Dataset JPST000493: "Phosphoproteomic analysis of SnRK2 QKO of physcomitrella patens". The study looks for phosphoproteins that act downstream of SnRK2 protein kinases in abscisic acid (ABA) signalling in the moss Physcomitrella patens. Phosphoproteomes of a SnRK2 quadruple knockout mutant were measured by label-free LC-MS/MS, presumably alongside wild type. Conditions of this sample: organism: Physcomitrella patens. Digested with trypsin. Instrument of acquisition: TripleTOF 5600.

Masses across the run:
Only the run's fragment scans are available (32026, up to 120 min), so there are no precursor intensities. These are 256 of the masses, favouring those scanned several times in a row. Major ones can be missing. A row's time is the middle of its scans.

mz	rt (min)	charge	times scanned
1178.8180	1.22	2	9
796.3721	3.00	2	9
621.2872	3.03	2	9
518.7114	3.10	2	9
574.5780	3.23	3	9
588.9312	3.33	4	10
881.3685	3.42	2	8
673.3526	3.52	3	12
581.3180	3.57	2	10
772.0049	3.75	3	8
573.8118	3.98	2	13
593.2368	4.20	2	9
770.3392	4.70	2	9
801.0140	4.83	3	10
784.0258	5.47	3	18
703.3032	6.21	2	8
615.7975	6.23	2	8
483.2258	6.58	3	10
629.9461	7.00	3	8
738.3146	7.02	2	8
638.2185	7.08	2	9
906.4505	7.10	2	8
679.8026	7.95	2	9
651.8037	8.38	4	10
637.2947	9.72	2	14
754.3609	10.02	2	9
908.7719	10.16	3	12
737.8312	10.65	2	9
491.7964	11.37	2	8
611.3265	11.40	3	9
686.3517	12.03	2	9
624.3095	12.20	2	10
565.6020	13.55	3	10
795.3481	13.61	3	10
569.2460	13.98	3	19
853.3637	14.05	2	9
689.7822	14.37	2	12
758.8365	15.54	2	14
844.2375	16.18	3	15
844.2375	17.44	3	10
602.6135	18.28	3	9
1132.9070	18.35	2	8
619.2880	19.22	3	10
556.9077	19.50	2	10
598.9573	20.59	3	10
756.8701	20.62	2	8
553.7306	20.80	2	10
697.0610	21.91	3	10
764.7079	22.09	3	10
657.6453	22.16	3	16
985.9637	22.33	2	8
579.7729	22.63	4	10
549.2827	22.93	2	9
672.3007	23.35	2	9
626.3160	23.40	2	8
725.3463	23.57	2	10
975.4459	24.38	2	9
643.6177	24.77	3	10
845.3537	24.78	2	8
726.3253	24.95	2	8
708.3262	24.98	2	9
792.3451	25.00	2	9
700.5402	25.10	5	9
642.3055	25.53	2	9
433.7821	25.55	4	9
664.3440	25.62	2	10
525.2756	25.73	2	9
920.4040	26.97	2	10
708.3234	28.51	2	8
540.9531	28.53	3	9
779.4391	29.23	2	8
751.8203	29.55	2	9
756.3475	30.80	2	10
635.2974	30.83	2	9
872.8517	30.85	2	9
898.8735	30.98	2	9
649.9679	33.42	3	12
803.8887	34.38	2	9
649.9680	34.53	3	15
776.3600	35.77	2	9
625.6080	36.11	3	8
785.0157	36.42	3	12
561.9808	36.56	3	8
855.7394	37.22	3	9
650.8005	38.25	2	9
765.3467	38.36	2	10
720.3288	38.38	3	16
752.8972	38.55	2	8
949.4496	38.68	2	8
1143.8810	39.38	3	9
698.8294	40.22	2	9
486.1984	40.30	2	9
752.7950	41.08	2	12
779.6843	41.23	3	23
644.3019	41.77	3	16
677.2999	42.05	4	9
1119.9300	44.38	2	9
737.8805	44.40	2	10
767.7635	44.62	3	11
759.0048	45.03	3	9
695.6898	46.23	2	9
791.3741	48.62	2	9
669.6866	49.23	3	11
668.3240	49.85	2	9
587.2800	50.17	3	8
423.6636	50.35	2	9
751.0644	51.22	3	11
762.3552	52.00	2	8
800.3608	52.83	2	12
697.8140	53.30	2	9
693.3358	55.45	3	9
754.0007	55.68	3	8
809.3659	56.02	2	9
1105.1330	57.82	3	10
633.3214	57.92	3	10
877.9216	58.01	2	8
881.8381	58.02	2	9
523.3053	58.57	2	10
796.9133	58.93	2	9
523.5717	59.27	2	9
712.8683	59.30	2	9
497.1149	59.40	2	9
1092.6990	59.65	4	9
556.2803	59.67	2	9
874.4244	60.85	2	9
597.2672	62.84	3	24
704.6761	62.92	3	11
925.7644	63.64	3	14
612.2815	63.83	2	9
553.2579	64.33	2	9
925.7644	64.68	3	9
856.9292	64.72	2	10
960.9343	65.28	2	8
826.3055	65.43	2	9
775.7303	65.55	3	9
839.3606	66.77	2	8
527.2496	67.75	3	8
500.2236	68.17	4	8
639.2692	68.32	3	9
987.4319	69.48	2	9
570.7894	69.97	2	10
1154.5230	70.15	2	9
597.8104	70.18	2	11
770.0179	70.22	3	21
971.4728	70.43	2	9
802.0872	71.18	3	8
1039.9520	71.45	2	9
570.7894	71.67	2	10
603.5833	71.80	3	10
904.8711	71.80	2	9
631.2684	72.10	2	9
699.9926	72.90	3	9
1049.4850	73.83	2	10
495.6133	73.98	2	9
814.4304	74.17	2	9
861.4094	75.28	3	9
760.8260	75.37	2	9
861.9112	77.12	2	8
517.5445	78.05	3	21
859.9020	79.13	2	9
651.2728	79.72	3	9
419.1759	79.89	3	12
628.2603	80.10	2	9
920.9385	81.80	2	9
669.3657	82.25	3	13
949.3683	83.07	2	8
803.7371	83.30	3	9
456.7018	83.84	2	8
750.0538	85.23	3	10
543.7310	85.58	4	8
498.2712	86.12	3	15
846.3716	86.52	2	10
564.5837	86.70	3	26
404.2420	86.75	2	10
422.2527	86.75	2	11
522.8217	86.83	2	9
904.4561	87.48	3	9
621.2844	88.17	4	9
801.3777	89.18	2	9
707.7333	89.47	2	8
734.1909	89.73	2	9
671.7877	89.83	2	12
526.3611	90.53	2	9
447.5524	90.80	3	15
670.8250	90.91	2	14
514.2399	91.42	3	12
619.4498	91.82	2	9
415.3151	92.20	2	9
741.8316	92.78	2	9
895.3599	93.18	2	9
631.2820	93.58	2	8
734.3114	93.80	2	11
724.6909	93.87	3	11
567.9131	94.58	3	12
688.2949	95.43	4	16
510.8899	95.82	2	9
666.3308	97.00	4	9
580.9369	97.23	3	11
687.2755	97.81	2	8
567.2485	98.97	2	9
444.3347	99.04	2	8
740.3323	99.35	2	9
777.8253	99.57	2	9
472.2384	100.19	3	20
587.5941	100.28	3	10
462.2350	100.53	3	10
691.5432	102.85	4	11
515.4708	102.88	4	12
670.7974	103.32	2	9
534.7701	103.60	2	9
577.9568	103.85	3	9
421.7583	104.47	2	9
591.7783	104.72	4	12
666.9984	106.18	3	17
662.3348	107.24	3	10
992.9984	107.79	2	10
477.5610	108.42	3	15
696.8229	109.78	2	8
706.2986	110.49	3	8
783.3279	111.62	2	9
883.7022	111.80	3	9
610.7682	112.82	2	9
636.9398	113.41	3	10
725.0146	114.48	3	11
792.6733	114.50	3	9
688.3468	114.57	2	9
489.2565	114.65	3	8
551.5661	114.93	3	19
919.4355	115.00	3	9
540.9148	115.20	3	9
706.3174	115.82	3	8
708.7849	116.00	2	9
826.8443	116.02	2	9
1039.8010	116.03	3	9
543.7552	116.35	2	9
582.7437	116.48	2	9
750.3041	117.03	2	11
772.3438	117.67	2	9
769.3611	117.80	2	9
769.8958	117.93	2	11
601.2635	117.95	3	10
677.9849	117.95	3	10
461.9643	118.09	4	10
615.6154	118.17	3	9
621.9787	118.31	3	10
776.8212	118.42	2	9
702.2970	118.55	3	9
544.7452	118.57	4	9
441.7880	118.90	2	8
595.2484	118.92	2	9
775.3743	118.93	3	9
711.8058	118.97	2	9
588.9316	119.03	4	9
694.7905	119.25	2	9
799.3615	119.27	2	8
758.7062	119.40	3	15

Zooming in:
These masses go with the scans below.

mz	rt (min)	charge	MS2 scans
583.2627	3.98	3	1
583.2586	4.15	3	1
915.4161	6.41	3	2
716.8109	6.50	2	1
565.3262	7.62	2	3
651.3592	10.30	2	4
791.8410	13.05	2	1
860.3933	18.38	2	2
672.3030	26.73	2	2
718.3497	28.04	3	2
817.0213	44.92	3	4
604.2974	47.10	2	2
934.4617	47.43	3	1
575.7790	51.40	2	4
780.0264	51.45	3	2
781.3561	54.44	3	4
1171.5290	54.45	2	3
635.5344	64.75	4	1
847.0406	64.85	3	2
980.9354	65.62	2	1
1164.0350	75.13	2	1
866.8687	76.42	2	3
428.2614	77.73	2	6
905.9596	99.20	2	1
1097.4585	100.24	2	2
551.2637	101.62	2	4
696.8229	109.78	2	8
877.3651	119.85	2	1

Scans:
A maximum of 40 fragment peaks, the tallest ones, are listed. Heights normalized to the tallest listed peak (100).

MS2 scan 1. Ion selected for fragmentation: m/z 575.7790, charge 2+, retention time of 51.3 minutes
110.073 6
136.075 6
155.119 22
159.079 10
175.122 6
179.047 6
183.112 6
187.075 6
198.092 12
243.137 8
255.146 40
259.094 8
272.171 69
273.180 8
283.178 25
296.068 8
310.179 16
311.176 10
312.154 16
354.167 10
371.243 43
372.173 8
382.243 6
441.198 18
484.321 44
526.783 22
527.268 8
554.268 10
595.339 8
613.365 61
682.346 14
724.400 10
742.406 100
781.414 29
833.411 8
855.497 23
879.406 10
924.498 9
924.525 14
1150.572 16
ID: GAS(ph)IEELVPR
P(correct): 99%
What each peak is:
mz,ion
742.406,y6
272.171,y2
613.365,y5
484.321,y4
371.243,y3
255.146,y2-NH3
781.414,b8-H3PO4
855.497,y7
526.783,p-H3PO4^2
682.346,b7-H3PO4
924.525,y8-H3PO4
724.400,y6-H2O
311.176,b4-H3PO4
296.068,b3
259.094,internal EE
175.122,y1

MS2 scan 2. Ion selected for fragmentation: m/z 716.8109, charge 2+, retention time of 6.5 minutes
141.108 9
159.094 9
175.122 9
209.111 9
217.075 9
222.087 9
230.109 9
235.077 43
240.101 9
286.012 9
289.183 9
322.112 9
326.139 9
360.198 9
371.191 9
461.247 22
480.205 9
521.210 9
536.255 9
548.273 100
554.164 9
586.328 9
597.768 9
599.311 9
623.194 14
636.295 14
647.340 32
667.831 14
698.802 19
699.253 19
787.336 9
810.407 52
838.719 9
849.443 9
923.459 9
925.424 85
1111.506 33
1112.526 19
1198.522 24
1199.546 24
ID: M(ox)SSWDYVSTGQR
P(correct): 99%
What each peak is:
mz,ion
548.273,y5
925.424,y8
810.407,y7
235.077,b2
1111.506,y9
647.340,y6
461.247,y4
159.094,immonium W
175.122,y1
322.112,b3
360.198,y3

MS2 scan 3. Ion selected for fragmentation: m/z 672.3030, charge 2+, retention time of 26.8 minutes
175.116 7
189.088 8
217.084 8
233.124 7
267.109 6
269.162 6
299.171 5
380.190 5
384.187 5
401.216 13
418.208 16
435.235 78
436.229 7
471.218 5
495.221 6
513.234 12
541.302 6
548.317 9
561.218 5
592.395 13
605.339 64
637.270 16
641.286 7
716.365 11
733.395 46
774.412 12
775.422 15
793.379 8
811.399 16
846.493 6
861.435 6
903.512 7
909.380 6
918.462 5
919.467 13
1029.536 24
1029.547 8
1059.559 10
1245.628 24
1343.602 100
ID: SEGS(ph)GLQGLPYR
P(correct): 95%
What each peak is:
mz,ion
1343.602,p
435.235,y3
605.339,y5
733.395,y6
418.208,y3-NH3
811.399,b9-H3PO4
513.234,b6-H3PO4
716.365,y6-NH3
548.317,y4
1029.547,y10-H3PO4
189.088,a2
217.084,b2
641.286,b7-H3PO4
903.512,y8
175.116,y1
909.380,b9
846.493,y7
299.171,internal GLQ

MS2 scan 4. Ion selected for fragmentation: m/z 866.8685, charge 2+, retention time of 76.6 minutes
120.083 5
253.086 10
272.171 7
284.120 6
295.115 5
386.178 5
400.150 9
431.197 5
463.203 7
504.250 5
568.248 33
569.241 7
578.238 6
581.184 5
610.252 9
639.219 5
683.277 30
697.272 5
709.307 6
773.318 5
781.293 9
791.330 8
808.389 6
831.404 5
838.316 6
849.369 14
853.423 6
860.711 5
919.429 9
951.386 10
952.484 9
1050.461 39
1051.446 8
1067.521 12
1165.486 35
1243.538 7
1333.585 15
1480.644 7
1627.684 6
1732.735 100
ID: RNDS(ph)IDGLVDPAFM(ox)S
P(correct): 99%
What each peak is:
mz,ion
1732.735,p
1050.461,b9
1165.486,b10
568.248,y5
683.277,y6
1333.585,b12
1067.521,b10-H3PO4
253.086,y2
951.386,b8
400.150,y3
781.293,b6
952.484,b9-H3PO4
1480.644,b13
463.203,internal PAFM(ox)
838.316,b7
853.423,b8-H3PO4
1627.684,b14
386.178,b3
120.083,immonium F

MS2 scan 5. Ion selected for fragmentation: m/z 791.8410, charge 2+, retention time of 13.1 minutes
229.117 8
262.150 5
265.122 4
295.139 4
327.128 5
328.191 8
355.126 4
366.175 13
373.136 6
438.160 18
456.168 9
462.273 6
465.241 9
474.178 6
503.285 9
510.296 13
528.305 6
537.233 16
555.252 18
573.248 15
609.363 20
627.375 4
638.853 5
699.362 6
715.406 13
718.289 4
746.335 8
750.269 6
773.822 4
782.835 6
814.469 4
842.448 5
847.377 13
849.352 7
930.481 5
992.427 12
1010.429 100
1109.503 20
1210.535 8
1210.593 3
ID: EDQTVYTY(ph)IQSR
P(correct): 95%
What each peak is:
mz,ion
1010.429,y7
1109.503,y8
555.252,y8^2
573.248,b5
847.377,y6
992.427,y7-H2O
503.285,y4
456.168,b4-H2O
1210.535,y9
746.335,y5
782.835,p-H2O^2
373.136,b3
474.178,b4
262.150,y2
355.126,b3-H2O
718.289,b6-H2O

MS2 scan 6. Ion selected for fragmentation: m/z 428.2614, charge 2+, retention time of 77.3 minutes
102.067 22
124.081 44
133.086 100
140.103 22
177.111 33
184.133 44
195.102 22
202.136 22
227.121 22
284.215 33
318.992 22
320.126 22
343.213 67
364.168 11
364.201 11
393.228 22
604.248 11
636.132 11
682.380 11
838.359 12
ID: none found

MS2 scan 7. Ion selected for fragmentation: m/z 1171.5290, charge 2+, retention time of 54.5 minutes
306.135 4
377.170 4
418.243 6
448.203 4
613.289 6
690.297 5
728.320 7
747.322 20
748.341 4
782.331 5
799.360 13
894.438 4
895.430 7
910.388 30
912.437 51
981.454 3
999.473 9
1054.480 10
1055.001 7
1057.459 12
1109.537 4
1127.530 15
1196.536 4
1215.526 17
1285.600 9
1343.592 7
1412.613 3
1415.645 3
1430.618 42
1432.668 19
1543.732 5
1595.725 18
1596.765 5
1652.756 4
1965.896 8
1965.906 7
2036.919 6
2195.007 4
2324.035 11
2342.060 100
ID: ALGDANADAISQGTFYGGGQAAASE
P(correct): 99%
What each peak is:
mz,ion
2342.060,p
912.437,b10
1430.618,y15
910.388,y10
747.322,y9
1432.668,b15
1595.725,b16
1215.526,y13
1127.530,b12
799.360,b9
1057.459,y11
999.473,b11
1285.600,b14
1965.896,b21
1343.592,y14
895.430,b10-NH3
728.320,b8
613.289,b7
2036.919,b22
782.331,b9-NH3
690.297,y8
377.170,y4
894.438,b10-H2O
2195.007,b24
448.203,y5
1109.537,b12-H2O
306.135,y3
1652.756,b17
981.454,b11-H2O
1412.613,y15-H2O
1415.645,b15-NH3

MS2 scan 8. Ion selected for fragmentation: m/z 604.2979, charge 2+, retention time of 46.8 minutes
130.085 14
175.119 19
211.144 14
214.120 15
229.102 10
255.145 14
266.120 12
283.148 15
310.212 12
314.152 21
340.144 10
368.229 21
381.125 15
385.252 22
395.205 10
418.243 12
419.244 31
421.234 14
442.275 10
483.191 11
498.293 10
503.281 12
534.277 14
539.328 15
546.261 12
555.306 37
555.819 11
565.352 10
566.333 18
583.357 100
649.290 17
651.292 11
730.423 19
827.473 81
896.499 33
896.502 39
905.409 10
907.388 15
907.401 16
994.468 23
ID: NVS(ph)PFPTPLR
P(correct): 99%
What each peak is:
mz,ion
583.357,y5
827.473,y7
555.306,p-H3PO4^2
896.499,y8-H3PO4
994.468,y8
385.252,y3
368.229,y3-NH3
730.423,y6
175.119,y1
566.333,y5-NH3
214.120,b2
211.144,internal PL
565.352,y5-H2O
498.293,y9-H3PO4^2

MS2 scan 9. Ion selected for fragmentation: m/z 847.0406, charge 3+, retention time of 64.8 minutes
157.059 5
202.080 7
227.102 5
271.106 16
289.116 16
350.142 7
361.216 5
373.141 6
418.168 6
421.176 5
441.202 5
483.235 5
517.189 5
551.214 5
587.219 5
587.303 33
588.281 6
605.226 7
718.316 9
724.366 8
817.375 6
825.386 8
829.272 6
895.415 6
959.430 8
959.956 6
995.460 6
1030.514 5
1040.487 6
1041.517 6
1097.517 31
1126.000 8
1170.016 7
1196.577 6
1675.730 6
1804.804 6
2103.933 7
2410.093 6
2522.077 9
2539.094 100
ID: SNSFDAIVC(gsh)TVGGGTTHPEVDK
P(correct): 85%
Close rivals: something unlisted (15%)
What each peak is:
mz,ion
2539.094,p
587.303,y5
1097.517,y11
271.106,b3-H2O
289.116,b3
718.316,b7-NH3
724.366,y6
959.430,y16^2
1126.000,y19^2
202.080,b2
605.226,b6-NH3
2103.933,y18
817.375,b8-NH3
1196.577,y12
418.168,b4-H2O
1040.487,y10
1804.804,y15
227.102,internal PE
483.235,y9-H2O^2
551.214,b5

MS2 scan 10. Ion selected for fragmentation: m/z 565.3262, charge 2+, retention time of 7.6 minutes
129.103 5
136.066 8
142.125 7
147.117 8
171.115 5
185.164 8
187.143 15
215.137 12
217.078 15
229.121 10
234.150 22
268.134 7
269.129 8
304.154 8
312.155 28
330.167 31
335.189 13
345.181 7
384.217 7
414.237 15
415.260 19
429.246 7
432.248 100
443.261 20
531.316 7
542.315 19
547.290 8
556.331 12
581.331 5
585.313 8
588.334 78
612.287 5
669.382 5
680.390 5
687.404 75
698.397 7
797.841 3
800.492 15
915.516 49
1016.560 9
ID: LTDIVGVPTSK
P(correct): 99%
What each peak is:
mz,ion
432.248,y4
588.334,y6
687.404,y7
915.516,y9
330.167,b3
312.155,b3-H2O
542.315,b5
187.143,a2
414.237,y4-H2O
800.492,y8
335.189,y3
215.137,b2
556.331,p-H2O^2
1016.560,y10
531.316,y5
698.397,b7
129.103,y1-H2O
581.331,b6-H2O
669.382,y7-H2O
680.390,b7-H2O

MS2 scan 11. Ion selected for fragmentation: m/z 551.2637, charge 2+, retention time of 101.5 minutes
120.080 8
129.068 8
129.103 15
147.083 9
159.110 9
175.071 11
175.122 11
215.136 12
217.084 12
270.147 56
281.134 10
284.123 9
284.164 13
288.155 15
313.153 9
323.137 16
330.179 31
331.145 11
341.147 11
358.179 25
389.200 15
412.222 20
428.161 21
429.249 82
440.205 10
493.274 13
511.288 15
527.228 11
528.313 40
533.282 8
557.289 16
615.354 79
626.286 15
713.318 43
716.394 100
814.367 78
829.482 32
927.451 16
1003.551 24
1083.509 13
ID: SSLTSVVS(ph)NK
P(correct): 99%
What each peak is:
mz,ion
716.394,y7-H3PO4
429.249,y4-H3PO4
615.354,y6-H3PO4
814.367,y7
270.147,b3-H2O
713.318,y6
528.313,y5-H3PO4
829.482,y8-H3PO4
330.179,y3-H3PO4
428.161,y3
927.451,y8
557.289,b6-H2O
288.155,b3
389.200,b4
129.103,y1-H2O
626.286,y5
175.071,b2
527.228,y4

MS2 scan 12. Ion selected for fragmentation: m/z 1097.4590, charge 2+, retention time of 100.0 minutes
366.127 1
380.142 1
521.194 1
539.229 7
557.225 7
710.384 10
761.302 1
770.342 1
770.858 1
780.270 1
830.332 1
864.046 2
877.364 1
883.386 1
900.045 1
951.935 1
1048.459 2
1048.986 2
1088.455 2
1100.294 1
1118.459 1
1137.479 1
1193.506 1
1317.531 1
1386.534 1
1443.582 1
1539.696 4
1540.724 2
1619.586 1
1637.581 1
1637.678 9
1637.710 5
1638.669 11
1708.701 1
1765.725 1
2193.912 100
ID: GGAGGEGAPPSYGGSDS(ph)PPSGAGPK
P(correct): 90%
What each peak is:
mz,ion
2193.912,p
1638.669,y17 iso1
710.384,y8
1637.678,y17
539.229,b8-H2O
557.225,b8
1539.696,y17-H3PO4
1048.459,p-H3PO4^2
1088.455,p-H2O^2
1386.534,b17-H3PO4
1443.582,y15
877.364,y9
883.386,y19^2
1118.459,y12-H2O
1193.506,y13
1317.531,b16
1708.701,y18
1765.725,y19

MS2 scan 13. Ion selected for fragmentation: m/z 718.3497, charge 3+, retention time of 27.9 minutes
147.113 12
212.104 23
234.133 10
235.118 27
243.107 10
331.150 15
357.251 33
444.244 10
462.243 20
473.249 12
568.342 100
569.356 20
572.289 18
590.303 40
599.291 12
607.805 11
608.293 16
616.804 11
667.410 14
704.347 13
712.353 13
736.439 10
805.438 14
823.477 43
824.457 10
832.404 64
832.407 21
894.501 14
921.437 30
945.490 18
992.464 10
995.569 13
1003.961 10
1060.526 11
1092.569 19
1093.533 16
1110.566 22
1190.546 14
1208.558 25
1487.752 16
ID: HPNLQNQIDTASS(ph)VPNPIK
P(correct): 85%
Close rivals: HPNLQNQIDTAS(ph)SVPNPIK (10%)
Localization is not certain.
What each peak is for the leading candidate:
mz,ion
568.342,y5
823.477,y8-H3PO4
590.303,b5
357.251,y3
921.437,y8
235.118,b2
1208.558,y11
212.104,internal PN
1110.566,y11-H3PO4
832.407,b7
462.243,b4
945.490,b8
572.289,b5-H2O
1093.533,y10
1487.752,b14-H3PO4
608.293,b11-NH3^2
331.150,b3-H2O
894.501,y9-H3PO4
1190.546,y11-H2O
667.410,y6
995.569,y10-H3PO4
704.347,b6
712.353,p-H2O^3
473.249,b8^2
147.113,y1
1060.526,b9
607.805,b11-H2O^2
616.804,b11^2
992.464,y9
243.107,internal QN
444.244,b4-H2O
1003.961,b18^2
736.439,y7-H3PO4

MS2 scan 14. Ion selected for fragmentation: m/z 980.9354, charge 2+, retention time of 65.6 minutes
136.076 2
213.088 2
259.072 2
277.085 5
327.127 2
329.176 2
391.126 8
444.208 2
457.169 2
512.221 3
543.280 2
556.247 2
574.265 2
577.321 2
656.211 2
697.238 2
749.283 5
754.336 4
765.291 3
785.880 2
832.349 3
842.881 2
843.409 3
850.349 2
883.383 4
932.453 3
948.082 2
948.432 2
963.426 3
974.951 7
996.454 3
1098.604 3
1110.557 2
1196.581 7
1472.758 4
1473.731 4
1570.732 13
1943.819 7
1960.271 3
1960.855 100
ID: M(ox)ENPNYSLLEIES(ph)PTK
P(correct): 75%
Close rivals: M(ox)ENPNYSLLEIESPT(ph)K (25%)
Localization is not certain.
What each peak is for the leading candidate:
mz,ion
1960.855,p
1570.732,y13
391.126,b3
1196.581,y10
277.085,b2
1472.758,y13-H3PO4
883.383,y7
754.336,y6
1098.604,y10-H3PO4
765.291,b6
996.454,y8
512.221,y4
259.072,b2-H2O
785.880,y13^2
136.076,immonium Y
213.088,b2-CH4SO
327.127,b3-CH4SO
543.280,y5-H3PO4
842.881,y14^2

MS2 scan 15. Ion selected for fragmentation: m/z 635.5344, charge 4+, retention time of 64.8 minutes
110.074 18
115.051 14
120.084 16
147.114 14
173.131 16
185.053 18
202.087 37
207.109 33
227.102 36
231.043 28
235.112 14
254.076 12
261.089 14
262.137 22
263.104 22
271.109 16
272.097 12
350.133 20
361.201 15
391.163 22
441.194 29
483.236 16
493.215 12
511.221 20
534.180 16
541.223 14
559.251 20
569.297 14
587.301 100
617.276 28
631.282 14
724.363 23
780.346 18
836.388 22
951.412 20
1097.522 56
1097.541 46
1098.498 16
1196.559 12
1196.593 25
ID: SNSFDAIVC(gsh)TVGGGTTHPEVDK
P(correct): 35%
Close rivals: something unlisted (65%)
What each peak is:
mz,ion
587.301,y5
1097.522,y11
227.102,internal PE
1196.593,y12
724.363,y6
263.104,internal FD
262.137,y2
350.133,internal SFD
110.074,immonium H
185.053,b2-NH3
534.180,b5-NH3
120.084,immonium F
271.109,b3-H2O
483.236,y9-H2O^2
115.051,internal GG
147.114,y1
569.297,y5-H2O
631.282,p-NH3^4

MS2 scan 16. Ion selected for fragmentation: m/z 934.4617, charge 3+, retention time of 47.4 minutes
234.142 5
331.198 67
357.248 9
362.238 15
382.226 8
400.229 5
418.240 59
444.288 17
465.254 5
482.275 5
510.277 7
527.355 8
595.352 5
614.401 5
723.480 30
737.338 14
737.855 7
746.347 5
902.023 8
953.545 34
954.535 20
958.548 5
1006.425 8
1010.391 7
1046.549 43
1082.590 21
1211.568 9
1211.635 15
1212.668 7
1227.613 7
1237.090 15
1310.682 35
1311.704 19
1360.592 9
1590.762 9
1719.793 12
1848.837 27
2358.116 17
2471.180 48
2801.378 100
ID: RS(ph)PKDDQVVADSIVEEPQNGIIPSK
P(correct): 90%
What each peak is:
mz,ion
2801.378,p
331.198,y3
2471.180,b22
1310.682,y12
953.545,y9
1848.837,b16
1082.590,y10
444.288,y4
2358.116,b21
1211.635,y11
737.338,b13-H2O^2
1719.793,b15
1590.762,b14
1360.592,b12-H2O
1006.425,b8
746.347,b13^2
234.142,y2

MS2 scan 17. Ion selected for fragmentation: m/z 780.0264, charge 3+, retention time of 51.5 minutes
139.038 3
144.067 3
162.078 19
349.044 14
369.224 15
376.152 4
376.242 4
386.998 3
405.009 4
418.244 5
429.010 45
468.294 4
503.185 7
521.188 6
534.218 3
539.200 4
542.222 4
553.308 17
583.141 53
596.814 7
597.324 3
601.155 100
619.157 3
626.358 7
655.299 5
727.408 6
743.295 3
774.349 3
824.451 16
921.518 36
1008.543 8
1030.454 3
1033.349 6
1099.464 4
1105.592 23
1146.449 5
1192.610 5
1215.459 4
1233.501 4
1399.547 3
ID: S(ph)SSSASALM(ox)DLSPSPPTSAVPPR
P(correct): 25%
Close rivals: SSSSAS(ph)ALM(ox)DLSPSPPTSAVPPR (20%); SSSS(ph)ASALM(ox)DLSPSPPTSAVPPR (20%); SSS(ph)SASALM(ox)DLSPSPPTSAVPPR (15%); something unlisted (20%)
Localization is not certain.
What each peak is for the leading candidate:
mz,ion
921.518,y9
1105.592,y11
553.308,y11^2
824.451,y8
369.224,y3
1008.543,y10
596.814,y12^2
626.358,y6
1033.349,b10
727.408,y7
1146.449,b11
1192.610,y12
468.294,y4
376.152,internal LM(ox)D
1215.459,b12-H2O
774.349,p-NH3^3
1399.547,b14-H2O

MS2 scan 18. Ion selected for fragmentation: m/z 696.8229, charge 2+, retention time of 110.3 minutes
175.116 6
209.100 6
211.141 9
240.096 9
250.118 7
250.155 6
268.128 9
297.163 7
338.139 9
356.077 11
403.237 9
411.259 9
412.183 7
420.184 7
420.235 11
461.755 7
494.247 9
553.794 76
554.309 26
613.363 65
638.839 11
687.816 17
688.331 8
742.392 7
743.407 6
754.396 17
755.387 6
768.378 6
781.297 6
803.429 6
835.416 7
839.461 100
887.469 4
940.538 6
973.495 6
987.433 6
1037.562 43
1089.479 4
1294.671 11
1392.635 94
ID: STS(ph)PTPEPLVER
P(correct): 90%
Close rivals: S(ph)TSPTPEPLVER (5%)
Localization is not certain.
What each peak is for the leading candidate:
mz,ion
839.461,y7
1392.635,p
553.794,y10-H3PO4^2
613.363,y5
1037.562,y9
687.816,p-H2O^2
420.235,y7^2
403.237,y3
461.755,y8-H2O^2
175.116,y1
1089.479,b10

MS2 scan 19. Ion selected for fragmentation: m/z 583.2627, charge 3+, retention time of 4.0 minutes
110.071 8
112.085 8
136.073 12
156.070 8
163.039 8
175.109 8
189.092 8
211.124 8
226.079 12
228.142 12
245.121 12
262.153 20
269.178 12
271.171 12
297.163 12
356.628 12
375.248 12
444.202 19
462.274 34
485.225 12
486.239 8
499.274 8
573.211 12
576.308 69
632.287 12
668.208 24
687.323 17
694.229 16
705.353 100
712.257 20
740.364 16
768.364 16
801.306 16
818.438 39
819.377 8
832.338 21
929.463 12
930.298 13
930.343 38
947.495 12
ID: RAS(ph)M(ox)TSAEIENSLSR
P(correct): 90%
Close rivals: RASM(ox)T(ph)SAEIENSLSR (5%)
Localization is not certain.
What each peak is for the leading candidate:
mz,ion
705.353,y6
576.308,y5
818.438,y7
930.343,b8
462.274,y4
262.153,y2
712.257,b6-H2O
444.202,b4-H3PO4
801.306,b7
228.142,b2
245.121,y2-NH3
297.163,b3-H3PO4
356.628,b6-H2O^2
632.287,b6-H3PO4
929.463,y8-H2O
947.495,y8
211.124,b2-NH3

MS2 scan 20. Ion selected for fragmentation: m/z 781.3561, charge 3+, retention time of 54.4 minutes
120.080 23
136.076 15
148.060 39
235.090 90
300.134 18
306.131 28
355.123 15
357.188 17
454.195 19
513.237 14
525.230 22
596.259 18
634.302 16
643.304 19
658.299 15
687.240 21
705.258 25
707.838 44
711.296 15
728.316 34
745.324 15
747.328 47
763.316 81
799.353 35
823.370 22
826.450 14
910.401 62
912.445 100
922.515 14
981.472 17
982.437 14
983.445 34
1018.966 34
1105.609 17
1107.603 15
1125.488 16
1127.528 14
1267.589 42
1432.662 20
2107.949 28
Same neutral mass as scan 7, in a different charge state and at about the same time. Shared peaks include that scan's b8, b9, b10, b12, b15, y3, y9 and y10.
ID: ALGDANADAISQGTFYGGGQAAASE
P(correct): 90%
What each peak is:
mz,ion
912.445,b10
235.090,y2
910.401,y10
747.328,y9
1267.589,b14-H2O
148.060,y1
799.353,b9
728.316,b8
2107.949,b23
306.131,y3
120.080,immonium F
525.230,b6-NH3
1432.662,b15
596.259,b7-NH3
981.472,b11-H2O
136.076,immonium Y
711.296,b8-NH3
1127.528,b12
982.437,b11-NH3

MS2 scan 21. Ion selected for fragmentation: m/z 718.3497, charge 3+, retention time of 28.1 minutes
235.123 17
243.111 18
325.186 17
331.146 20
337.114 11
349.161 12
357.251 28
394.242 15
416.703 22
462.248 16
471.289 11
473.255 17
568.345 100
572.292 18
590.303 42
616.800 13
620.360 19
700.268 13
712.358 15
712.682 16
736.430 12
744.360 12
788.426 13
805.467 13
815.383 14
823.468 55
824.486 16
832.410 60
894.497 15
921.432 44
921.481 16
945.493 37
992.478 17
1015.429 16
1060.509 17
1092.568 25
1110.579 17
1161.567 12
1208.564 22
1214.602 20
The same precursor as scan 13 and at about the same time. The peaks in common include scan 13's b8^2, b9, b11^2, y3, y5, y8, y9 and y11.
ID: HPNLQNQIDTASS(ph)VPNPIK
P(correct): 95%
What each peak is:
mz,ion
568.345,y5
832.410,b7
823.468,y8-H3PO4
921.432,y8
590.303,b5
945.493,b8
357.251,y3
1208.564,y11
416.703,b7^2
331.146,b3-H2O
1214.602,b11-H2O
572.292,b5-H2O
235.123,b2
473.255,b8^2
325.186,internal PNL
992.478,y9
1060.509,b9
1110.579,y11-H3PO4
712.682,p-NH3^3
462.248,b4
894.497,y9-H3PO4
712.358,p-H2O^3
815.383,b7-NH3
616.800,b11^2
736.430,y7-H3PO4
349.161,b3
744.360,b14-H3PO4^2
1161.567,b10
471.289,y4

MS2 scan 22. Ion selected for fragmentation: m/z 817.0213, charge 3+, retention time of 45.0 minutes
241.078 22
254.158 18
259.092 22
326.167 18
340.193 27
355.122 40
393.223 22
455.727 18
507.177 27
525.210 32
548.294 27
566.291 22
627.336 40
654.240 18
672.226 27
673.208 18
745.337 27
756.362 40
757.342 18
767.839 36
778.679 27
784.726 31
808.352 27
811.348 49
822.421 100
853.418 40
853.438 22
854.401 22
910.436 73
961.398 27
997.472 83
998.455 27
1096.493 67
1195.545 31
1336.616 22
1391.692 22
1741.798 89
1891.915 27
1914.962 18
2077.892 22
ID: EENSTM(ox)PRPQS(ph)VSGPESFAFR
P(correct): 98%
What each peak is:
mz,ion
822.421,y15-H3PO4^2
1741.798,y15
997.472,y9
910.436,y8
811.348,p-NH3^3
355.122,b3-H2O
756.362,y6
853.418,y7
961.398,b8
745.337,internal PRPQS(ph)V
1891.915,y17-H3PO4
241.078,b2-H2O
259.092,b2
393.223,y3
254.158,internal PR
455.727,y8^2

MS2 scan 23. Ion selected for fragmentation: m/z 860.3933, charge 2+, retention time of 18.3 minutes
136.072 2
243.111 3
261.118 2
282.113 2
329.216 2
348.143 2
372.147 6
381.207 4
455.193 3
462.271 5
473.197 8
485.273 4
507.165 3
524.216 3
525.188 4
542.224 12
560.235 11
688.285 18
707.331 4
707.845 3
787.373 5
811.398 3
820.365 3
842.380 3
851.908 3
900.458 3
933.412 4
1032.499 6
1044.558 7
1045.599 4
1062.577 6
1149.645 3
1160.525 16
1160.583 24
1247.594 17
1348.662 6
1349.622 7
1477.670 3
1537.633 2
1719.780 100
ID: GGQETSPYLVSSSS(ph)LK
P(correct): 65%
Close rivals: GGQETSPYLVSSS(ph)SLK (20%); GGQETSPYLVSS(ph)SSLK (10%)
Localization is not certain.
What each peak is for the leading candidate:
mz,ion
1719.780,p
1160.583,y10
688.285,y6
1247.594,y11
542.224,b6-H2O
560.235,b6
473.197,b5
1032.499,b10
1348.662,y12
372.147,b4
1062.577,y10-H3PO4
787.373,y7
243.111,b3
455.193,b5-H2O
811.398,p-H3PO4^2
900.458,y8
1477.670,y13
329.216,y3-H3PO4

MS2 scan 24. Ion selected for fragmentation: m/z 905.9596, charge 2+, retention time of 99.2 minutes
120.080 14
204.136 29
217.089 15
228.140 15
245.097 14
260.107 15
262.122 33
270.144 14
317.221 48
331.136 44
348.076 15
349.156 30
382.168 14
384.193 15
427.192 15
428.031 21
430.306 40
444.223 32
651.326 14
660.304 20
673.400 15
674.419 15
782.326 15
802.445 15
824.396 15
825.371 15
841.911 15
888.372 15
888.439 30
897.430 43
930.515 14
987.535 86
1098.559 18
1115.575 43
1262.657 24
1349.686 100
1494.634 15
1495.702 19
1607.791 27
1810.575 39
ID: FNSISFQGQEGWIIGK
P(correct): 99%
What each peak is:
mz,ion
1349.686,y12
987.535,y9
317.221,y3
331.136,b3-H2O
897.430,p-NH3^2
1115.575,y10
430.306,y4
262.122,b2
444.223,b4-H2O
349.156,b3
204.136,y2
1607.791,b14
1262.657,y11
1098.559,y10-NH3
673.400,y6
802.445,y7
824.396,b7
930.515,y8
120.080,immonium F
245.097,b2-NH3

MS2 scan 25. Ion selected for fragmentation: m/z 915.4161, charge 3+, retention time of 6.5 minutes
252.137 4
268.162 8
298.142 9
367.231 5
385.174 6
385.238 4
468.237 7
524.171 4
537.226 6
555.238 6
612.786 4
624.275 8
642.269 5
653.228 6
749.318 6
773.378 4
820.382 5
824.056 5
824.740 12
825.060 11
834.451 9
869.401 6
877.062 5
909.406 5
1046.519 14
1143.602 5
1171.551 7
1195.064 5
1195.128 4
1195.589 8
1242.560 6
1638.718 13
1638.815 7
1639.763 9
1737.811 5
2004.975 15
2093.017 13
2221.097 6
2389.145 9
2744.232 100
ID: S(ph)STPAESPAVVPVAEAPSHTPTSDSDK
P(correct): 55%
Close rivals: SST(ph)PAESPAVVPVAEAPSHTPTSDSDK (20%); SS(ph)TPAESPAVVPVAEAPSHTPTSDSDK (15%)
Localization is not certain.
What each peak is for the leading candidate:
mz,ion
2004.975,y20
1046.519,y21^2
1638.718,y16
2389.145,y24
268.162,internal PAV
749.318,y7
555.238,b6-H3PO4
653.228,b6
869.401,y17^2
1242.560,y12
2221.097,y22
1195.064,y24^2
367.231,internal PAVV
642.269,b7-H3PO4
909.406,p-H2O^3
1737.811,y17
524.171,b5
612.786,y12-H2O^2

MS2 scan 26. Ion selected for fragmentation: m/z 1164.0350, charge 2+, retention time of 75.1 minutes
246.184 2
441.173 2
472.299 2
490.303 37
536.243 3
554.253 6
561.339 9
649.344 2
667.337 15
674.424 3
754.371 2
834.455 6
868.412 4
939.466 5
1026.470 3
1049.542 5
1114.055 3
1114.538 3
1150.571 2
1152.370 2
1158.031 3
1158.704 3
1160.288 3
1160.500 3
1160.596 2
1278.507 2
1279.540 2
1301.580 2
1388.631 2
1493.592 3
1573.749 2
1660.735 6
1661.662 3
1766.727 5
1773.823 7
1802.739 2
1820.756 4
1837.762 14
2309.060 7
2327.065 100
ID: HSDTIISNASC(triox)TTNC(cam)LAPFVK
P(correct): 90%
What each peak is:
mz,ion
2327.065,p
490.303,y4
667.337,b6
1837.762,b17
561.339,y5
1773.823,y16
554.253,b5
1660.735,y15
834.455,y7
1049.542,y9
939.466,b9
1766.727,b16
868.412,b8
1820.756,b17-NH3
1026.470,b10
1493.592,b14
536.243,b5-H2O
674.424,y6
754.371,b7
1301.580,y11
246.184,y2
441.173,b4
1150.571,y10
1388.631,y12
1278.507,b12

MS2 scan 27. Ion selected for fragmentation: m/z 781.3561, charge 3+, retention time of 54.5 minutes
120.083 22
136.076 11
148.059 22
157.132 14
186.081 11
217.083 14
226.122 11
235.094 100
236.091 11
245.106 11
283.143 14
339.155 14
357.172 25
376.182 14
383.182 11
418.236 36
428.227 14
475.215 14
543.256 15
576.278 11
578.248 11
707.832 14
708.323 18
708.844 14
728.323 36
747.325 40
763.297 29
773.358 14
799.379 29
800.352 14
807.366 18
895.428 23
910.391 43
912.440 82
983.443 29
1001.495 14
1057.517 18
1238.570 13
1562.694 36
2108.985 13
Same precursor as scan 20 and at about the same time. The peaks in common include scan 20's b8, b10, y1, y2, y9 and y10.
ID: ALGDANADAISQGTFYGGGQAAASE
P(correct): 90%
What each peak is:
mz,ion
235.094,y2
912.440,b10
910.391,y10
747.325,y9
728.323,b8
357.172,b4
895.428,b10-NH3
120.083,immonium F
148.059,y1
157.132,a2
217.083,y2-H2O
136.076,immonium Y

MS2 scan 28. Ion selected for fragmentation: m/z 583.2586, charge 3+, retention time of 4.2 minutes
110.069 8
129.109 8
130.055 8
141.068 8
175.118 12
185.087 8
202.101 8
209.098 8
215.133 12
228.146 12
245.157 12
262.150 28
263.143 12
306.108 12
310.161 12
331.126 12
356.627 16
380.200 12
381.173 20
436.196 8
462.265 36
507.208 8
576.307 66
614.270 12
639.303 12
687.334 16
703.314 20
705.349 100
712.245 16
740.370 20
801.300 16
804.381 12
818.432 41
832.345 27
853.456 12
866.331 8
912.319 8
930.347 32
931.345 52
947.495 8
Same precursor as scan 19 and at about the same time. Shared peaks include that scan's b2, b7, b8, y2, y4, y5, y6 and y7.
ID: RAS(ph)M(ox)TSAEIENSLSR
P(correct): 70%
Close rivals: RASM(ox)T(ph)SAEIENSLSR (20%); RASM(ox)TS(ph)AEIENSLSR (5%)
Localization is not certain.
What each peak is for the leading candidate:
mz,ion
705.349,y6
576.307,y5
818.432,y7
462.265,y4
930.347,b8
262.150,y2
703.314,b7-H3PO4
712.245,b6-H2O
687.334,y6-H2O
356.627,b6-H2O^2
801.300,b7
175.118,y1
228.146,b2
331.126,internal ENS
866.331,b8-CH4SO
912.319,b8-H2O

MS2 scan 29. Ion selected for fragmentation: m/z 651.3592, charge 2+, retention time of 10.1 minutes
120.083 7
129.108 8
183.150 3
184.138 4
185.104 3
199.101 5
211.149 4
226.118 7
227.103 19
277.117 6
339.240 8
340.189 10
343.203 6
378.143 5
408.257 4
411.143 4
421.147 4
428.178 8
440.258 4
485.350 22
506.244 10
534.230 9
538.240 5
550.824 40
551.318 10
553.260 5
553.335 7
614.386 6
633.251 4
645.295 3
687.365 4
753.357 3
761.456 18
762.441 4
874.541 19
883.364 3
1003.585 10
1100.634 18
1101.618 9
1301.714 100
ID: SNPEIFEPLKK
P(correct): 99%
What each peak is:
mz,ion
1301.714,p
550.824,y9^2
485.350,y4
874.541,y7
761.456,y6
1100.634,y9
340.189,internal PEI
1003.585,y8
339.240,internal PLK
428.178,b4
120.083,immonium F
614.386,y5

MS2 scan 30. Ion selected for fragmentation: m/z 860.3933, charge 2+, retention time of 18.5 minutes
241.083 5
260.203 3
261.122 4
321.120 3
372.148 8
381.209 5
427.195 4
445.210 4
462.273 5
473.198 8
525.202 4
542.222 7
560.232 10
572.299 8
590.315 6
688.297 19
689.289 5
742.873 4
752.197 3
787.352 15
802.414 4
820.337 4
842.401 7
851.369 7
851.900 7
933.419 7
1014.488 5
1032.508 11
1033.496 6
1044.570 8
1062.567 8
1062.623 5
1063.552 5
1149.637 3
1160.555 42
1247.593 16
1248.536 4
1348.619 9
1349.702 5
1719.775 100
ID: GGQETSPYLVSSSS(ph)LK
P(correct): 70%
Close rivals: GGQETSPYLVSSS(ph)SLK (10%); GGQETSPYLVSS(ph)SSLK (10%); something unlisted (10%)
Localization is not certain.
What each peak is for the leading candidate:
mz,ion
1719.775,p
1160.555,y10
688.297,y6
1247.593,y11
787.352,y7
1032.508,b10
560.232,b6
1348.619,y12
372.148,b4
473.198,b5
1062.567,y10-H3PO4
542.222,b6-H2O
933.419,b9
590.315,y6-H3PO4
1014.488,b10-H2O
261.122,internal PY
427.195,y3
820.337,b8
1149.637,y11-H3PO4

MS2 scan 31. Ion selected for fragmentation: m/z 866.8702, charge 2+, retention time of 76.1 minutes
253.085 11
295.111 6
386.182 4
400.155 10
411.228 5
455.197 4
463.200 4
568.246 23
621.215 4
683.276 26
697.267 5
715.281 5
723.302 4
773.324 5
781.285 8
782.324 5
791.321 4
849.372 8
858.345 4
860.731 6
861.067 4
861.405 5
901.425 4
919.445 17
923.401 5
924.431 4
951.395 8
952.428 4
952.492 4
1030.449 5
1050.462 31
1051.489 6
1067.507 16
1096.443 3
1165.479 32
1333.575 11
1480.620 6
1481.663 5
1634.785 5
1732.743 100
Same precursor as scan 4 and at about the same time. Recurring here: that scan's b9, b10, b12, b13, y2, y3, y5 and y6.
ID: RNDS(ph)IDGLVDPAFM(ox)S
P(correct): 99%
What each peak is:
mz,ion
1165.479,b10
1050.462,b9
683.276,y6
568.246,y5
1067.507,b10-H3PO4
1333.575,b12
253.085,y2
400.155,y3
951.395,b8
781.285,b6
295.111,internal FM(ox)
1480.620,b13
923.401,a8
782.324,y7
858.345,p-NH3^2
386.182,b3
455.197,b4-H3PO4
952.492,b9-H3PO4
952.428,y9
463.200,internal PAFM(ox)

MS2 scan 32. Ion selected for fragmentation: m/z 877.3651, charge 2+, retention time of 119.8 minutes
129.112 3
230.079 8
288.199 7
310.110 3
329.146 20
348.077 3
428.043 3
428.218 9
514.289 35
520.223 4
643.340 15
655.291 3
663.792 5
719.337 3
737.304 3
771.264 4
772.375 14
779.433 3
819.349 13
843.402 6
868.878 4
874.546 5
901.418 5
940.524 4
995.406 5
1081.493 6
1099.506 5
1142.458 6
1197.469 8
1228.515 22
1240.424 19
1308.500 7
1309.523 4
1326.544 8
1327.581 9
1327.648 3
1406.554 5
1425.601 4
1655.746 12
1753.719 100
ID: NDVVES(ph)EEEEPEIR
P(correct): 99%
What each peak is:
mz,ion
1753.719,p
514.289,y4
1228.515,y10-H3PO4
329.146,b3
1240.424,b10
643.340,y5
772.375,y6
428.218,b4
1327.581,y11-H3PO4
230.079,b2
1197.469,y9
1308.500,y10-H2O
288.199,y2
1142.458,b10-H3PO4
1099.506,y9-H3PO4
901.418,y7
1425.601,y11
129.112,immonium R

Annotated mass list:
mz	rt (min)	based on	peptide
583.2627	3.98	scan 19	RAS(ph)M(ox)TSAEIENSLSR (site uncertain)
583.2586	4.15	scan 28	RAS(ph)M(ox)TSAEIENSLSR (site uncertain)
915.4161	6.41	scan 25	S(ph)STPAESPAVVPVAEAPSHTPTSDSDK (site uncertain)
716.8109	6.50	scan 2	M(ox)SSWDYVSTGQR
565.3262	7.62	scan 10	LTDIVGVPTSK
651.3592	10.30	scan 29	SNPEIFEPLKK
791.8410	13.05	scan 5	EDQTVYTY(ph)IQSR
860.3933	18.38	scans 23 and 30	GGQETSPYLVSSSS(ph)LK (site uncertain)
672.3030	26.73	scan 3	SEGS(ph)GLQGLPYR
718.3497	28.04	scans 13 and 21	HPNLQNQIDTASS(ph)VPNPIK
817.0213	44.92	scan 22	EENSTM(ox)PRPQS(ph)VSGPESFAFR
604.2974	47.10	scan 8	NVS(ph)PFPTPLR
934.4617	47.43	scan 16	RS(ph)PKDDQVVADSIVEEPQNGIIPSK
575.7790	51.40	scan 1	GAS(ph)IEELVPR
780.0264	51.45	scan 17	S(ph)SSSASALM(ox)DLSPSPPTSAVPPR (only a guess)
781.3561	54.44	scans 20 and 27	ALGDANADAISQGTFYGGGQAAASE
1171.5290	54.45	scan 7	ALGDANADAISQGTFYGGGQAAASE
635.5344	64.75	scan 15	SNSFDAIVC(gsh)TVGGGTTHPEVDK (only a guess)
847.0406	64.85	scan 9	SNSFDAIVC(gsh)TVGGGTTHPEVDK
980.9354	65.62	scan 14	M(ox)ENPNYSLLEIES(ph)PTK (site uncertain)
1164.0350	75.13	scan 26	HSDTIISNASC(triox)TTNC(cam)LAPFVK
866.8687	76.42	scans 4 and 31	RNDS(ph)IDGLVDPAFM(ox)S
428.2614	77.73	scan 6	unassigned
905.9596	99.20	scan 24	FNSISFQGQEGWIIGK
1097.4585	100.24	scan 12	GGAGGEGAPPSYGGSDS(ph)PPSGAGPK
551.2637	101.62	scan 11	SSLTSVVS(ph)NK
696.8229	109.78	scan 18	STS(ph)PTPEPLVER (site uncertain)
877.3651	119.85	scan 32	NDVVES(ph)EEEEPEIR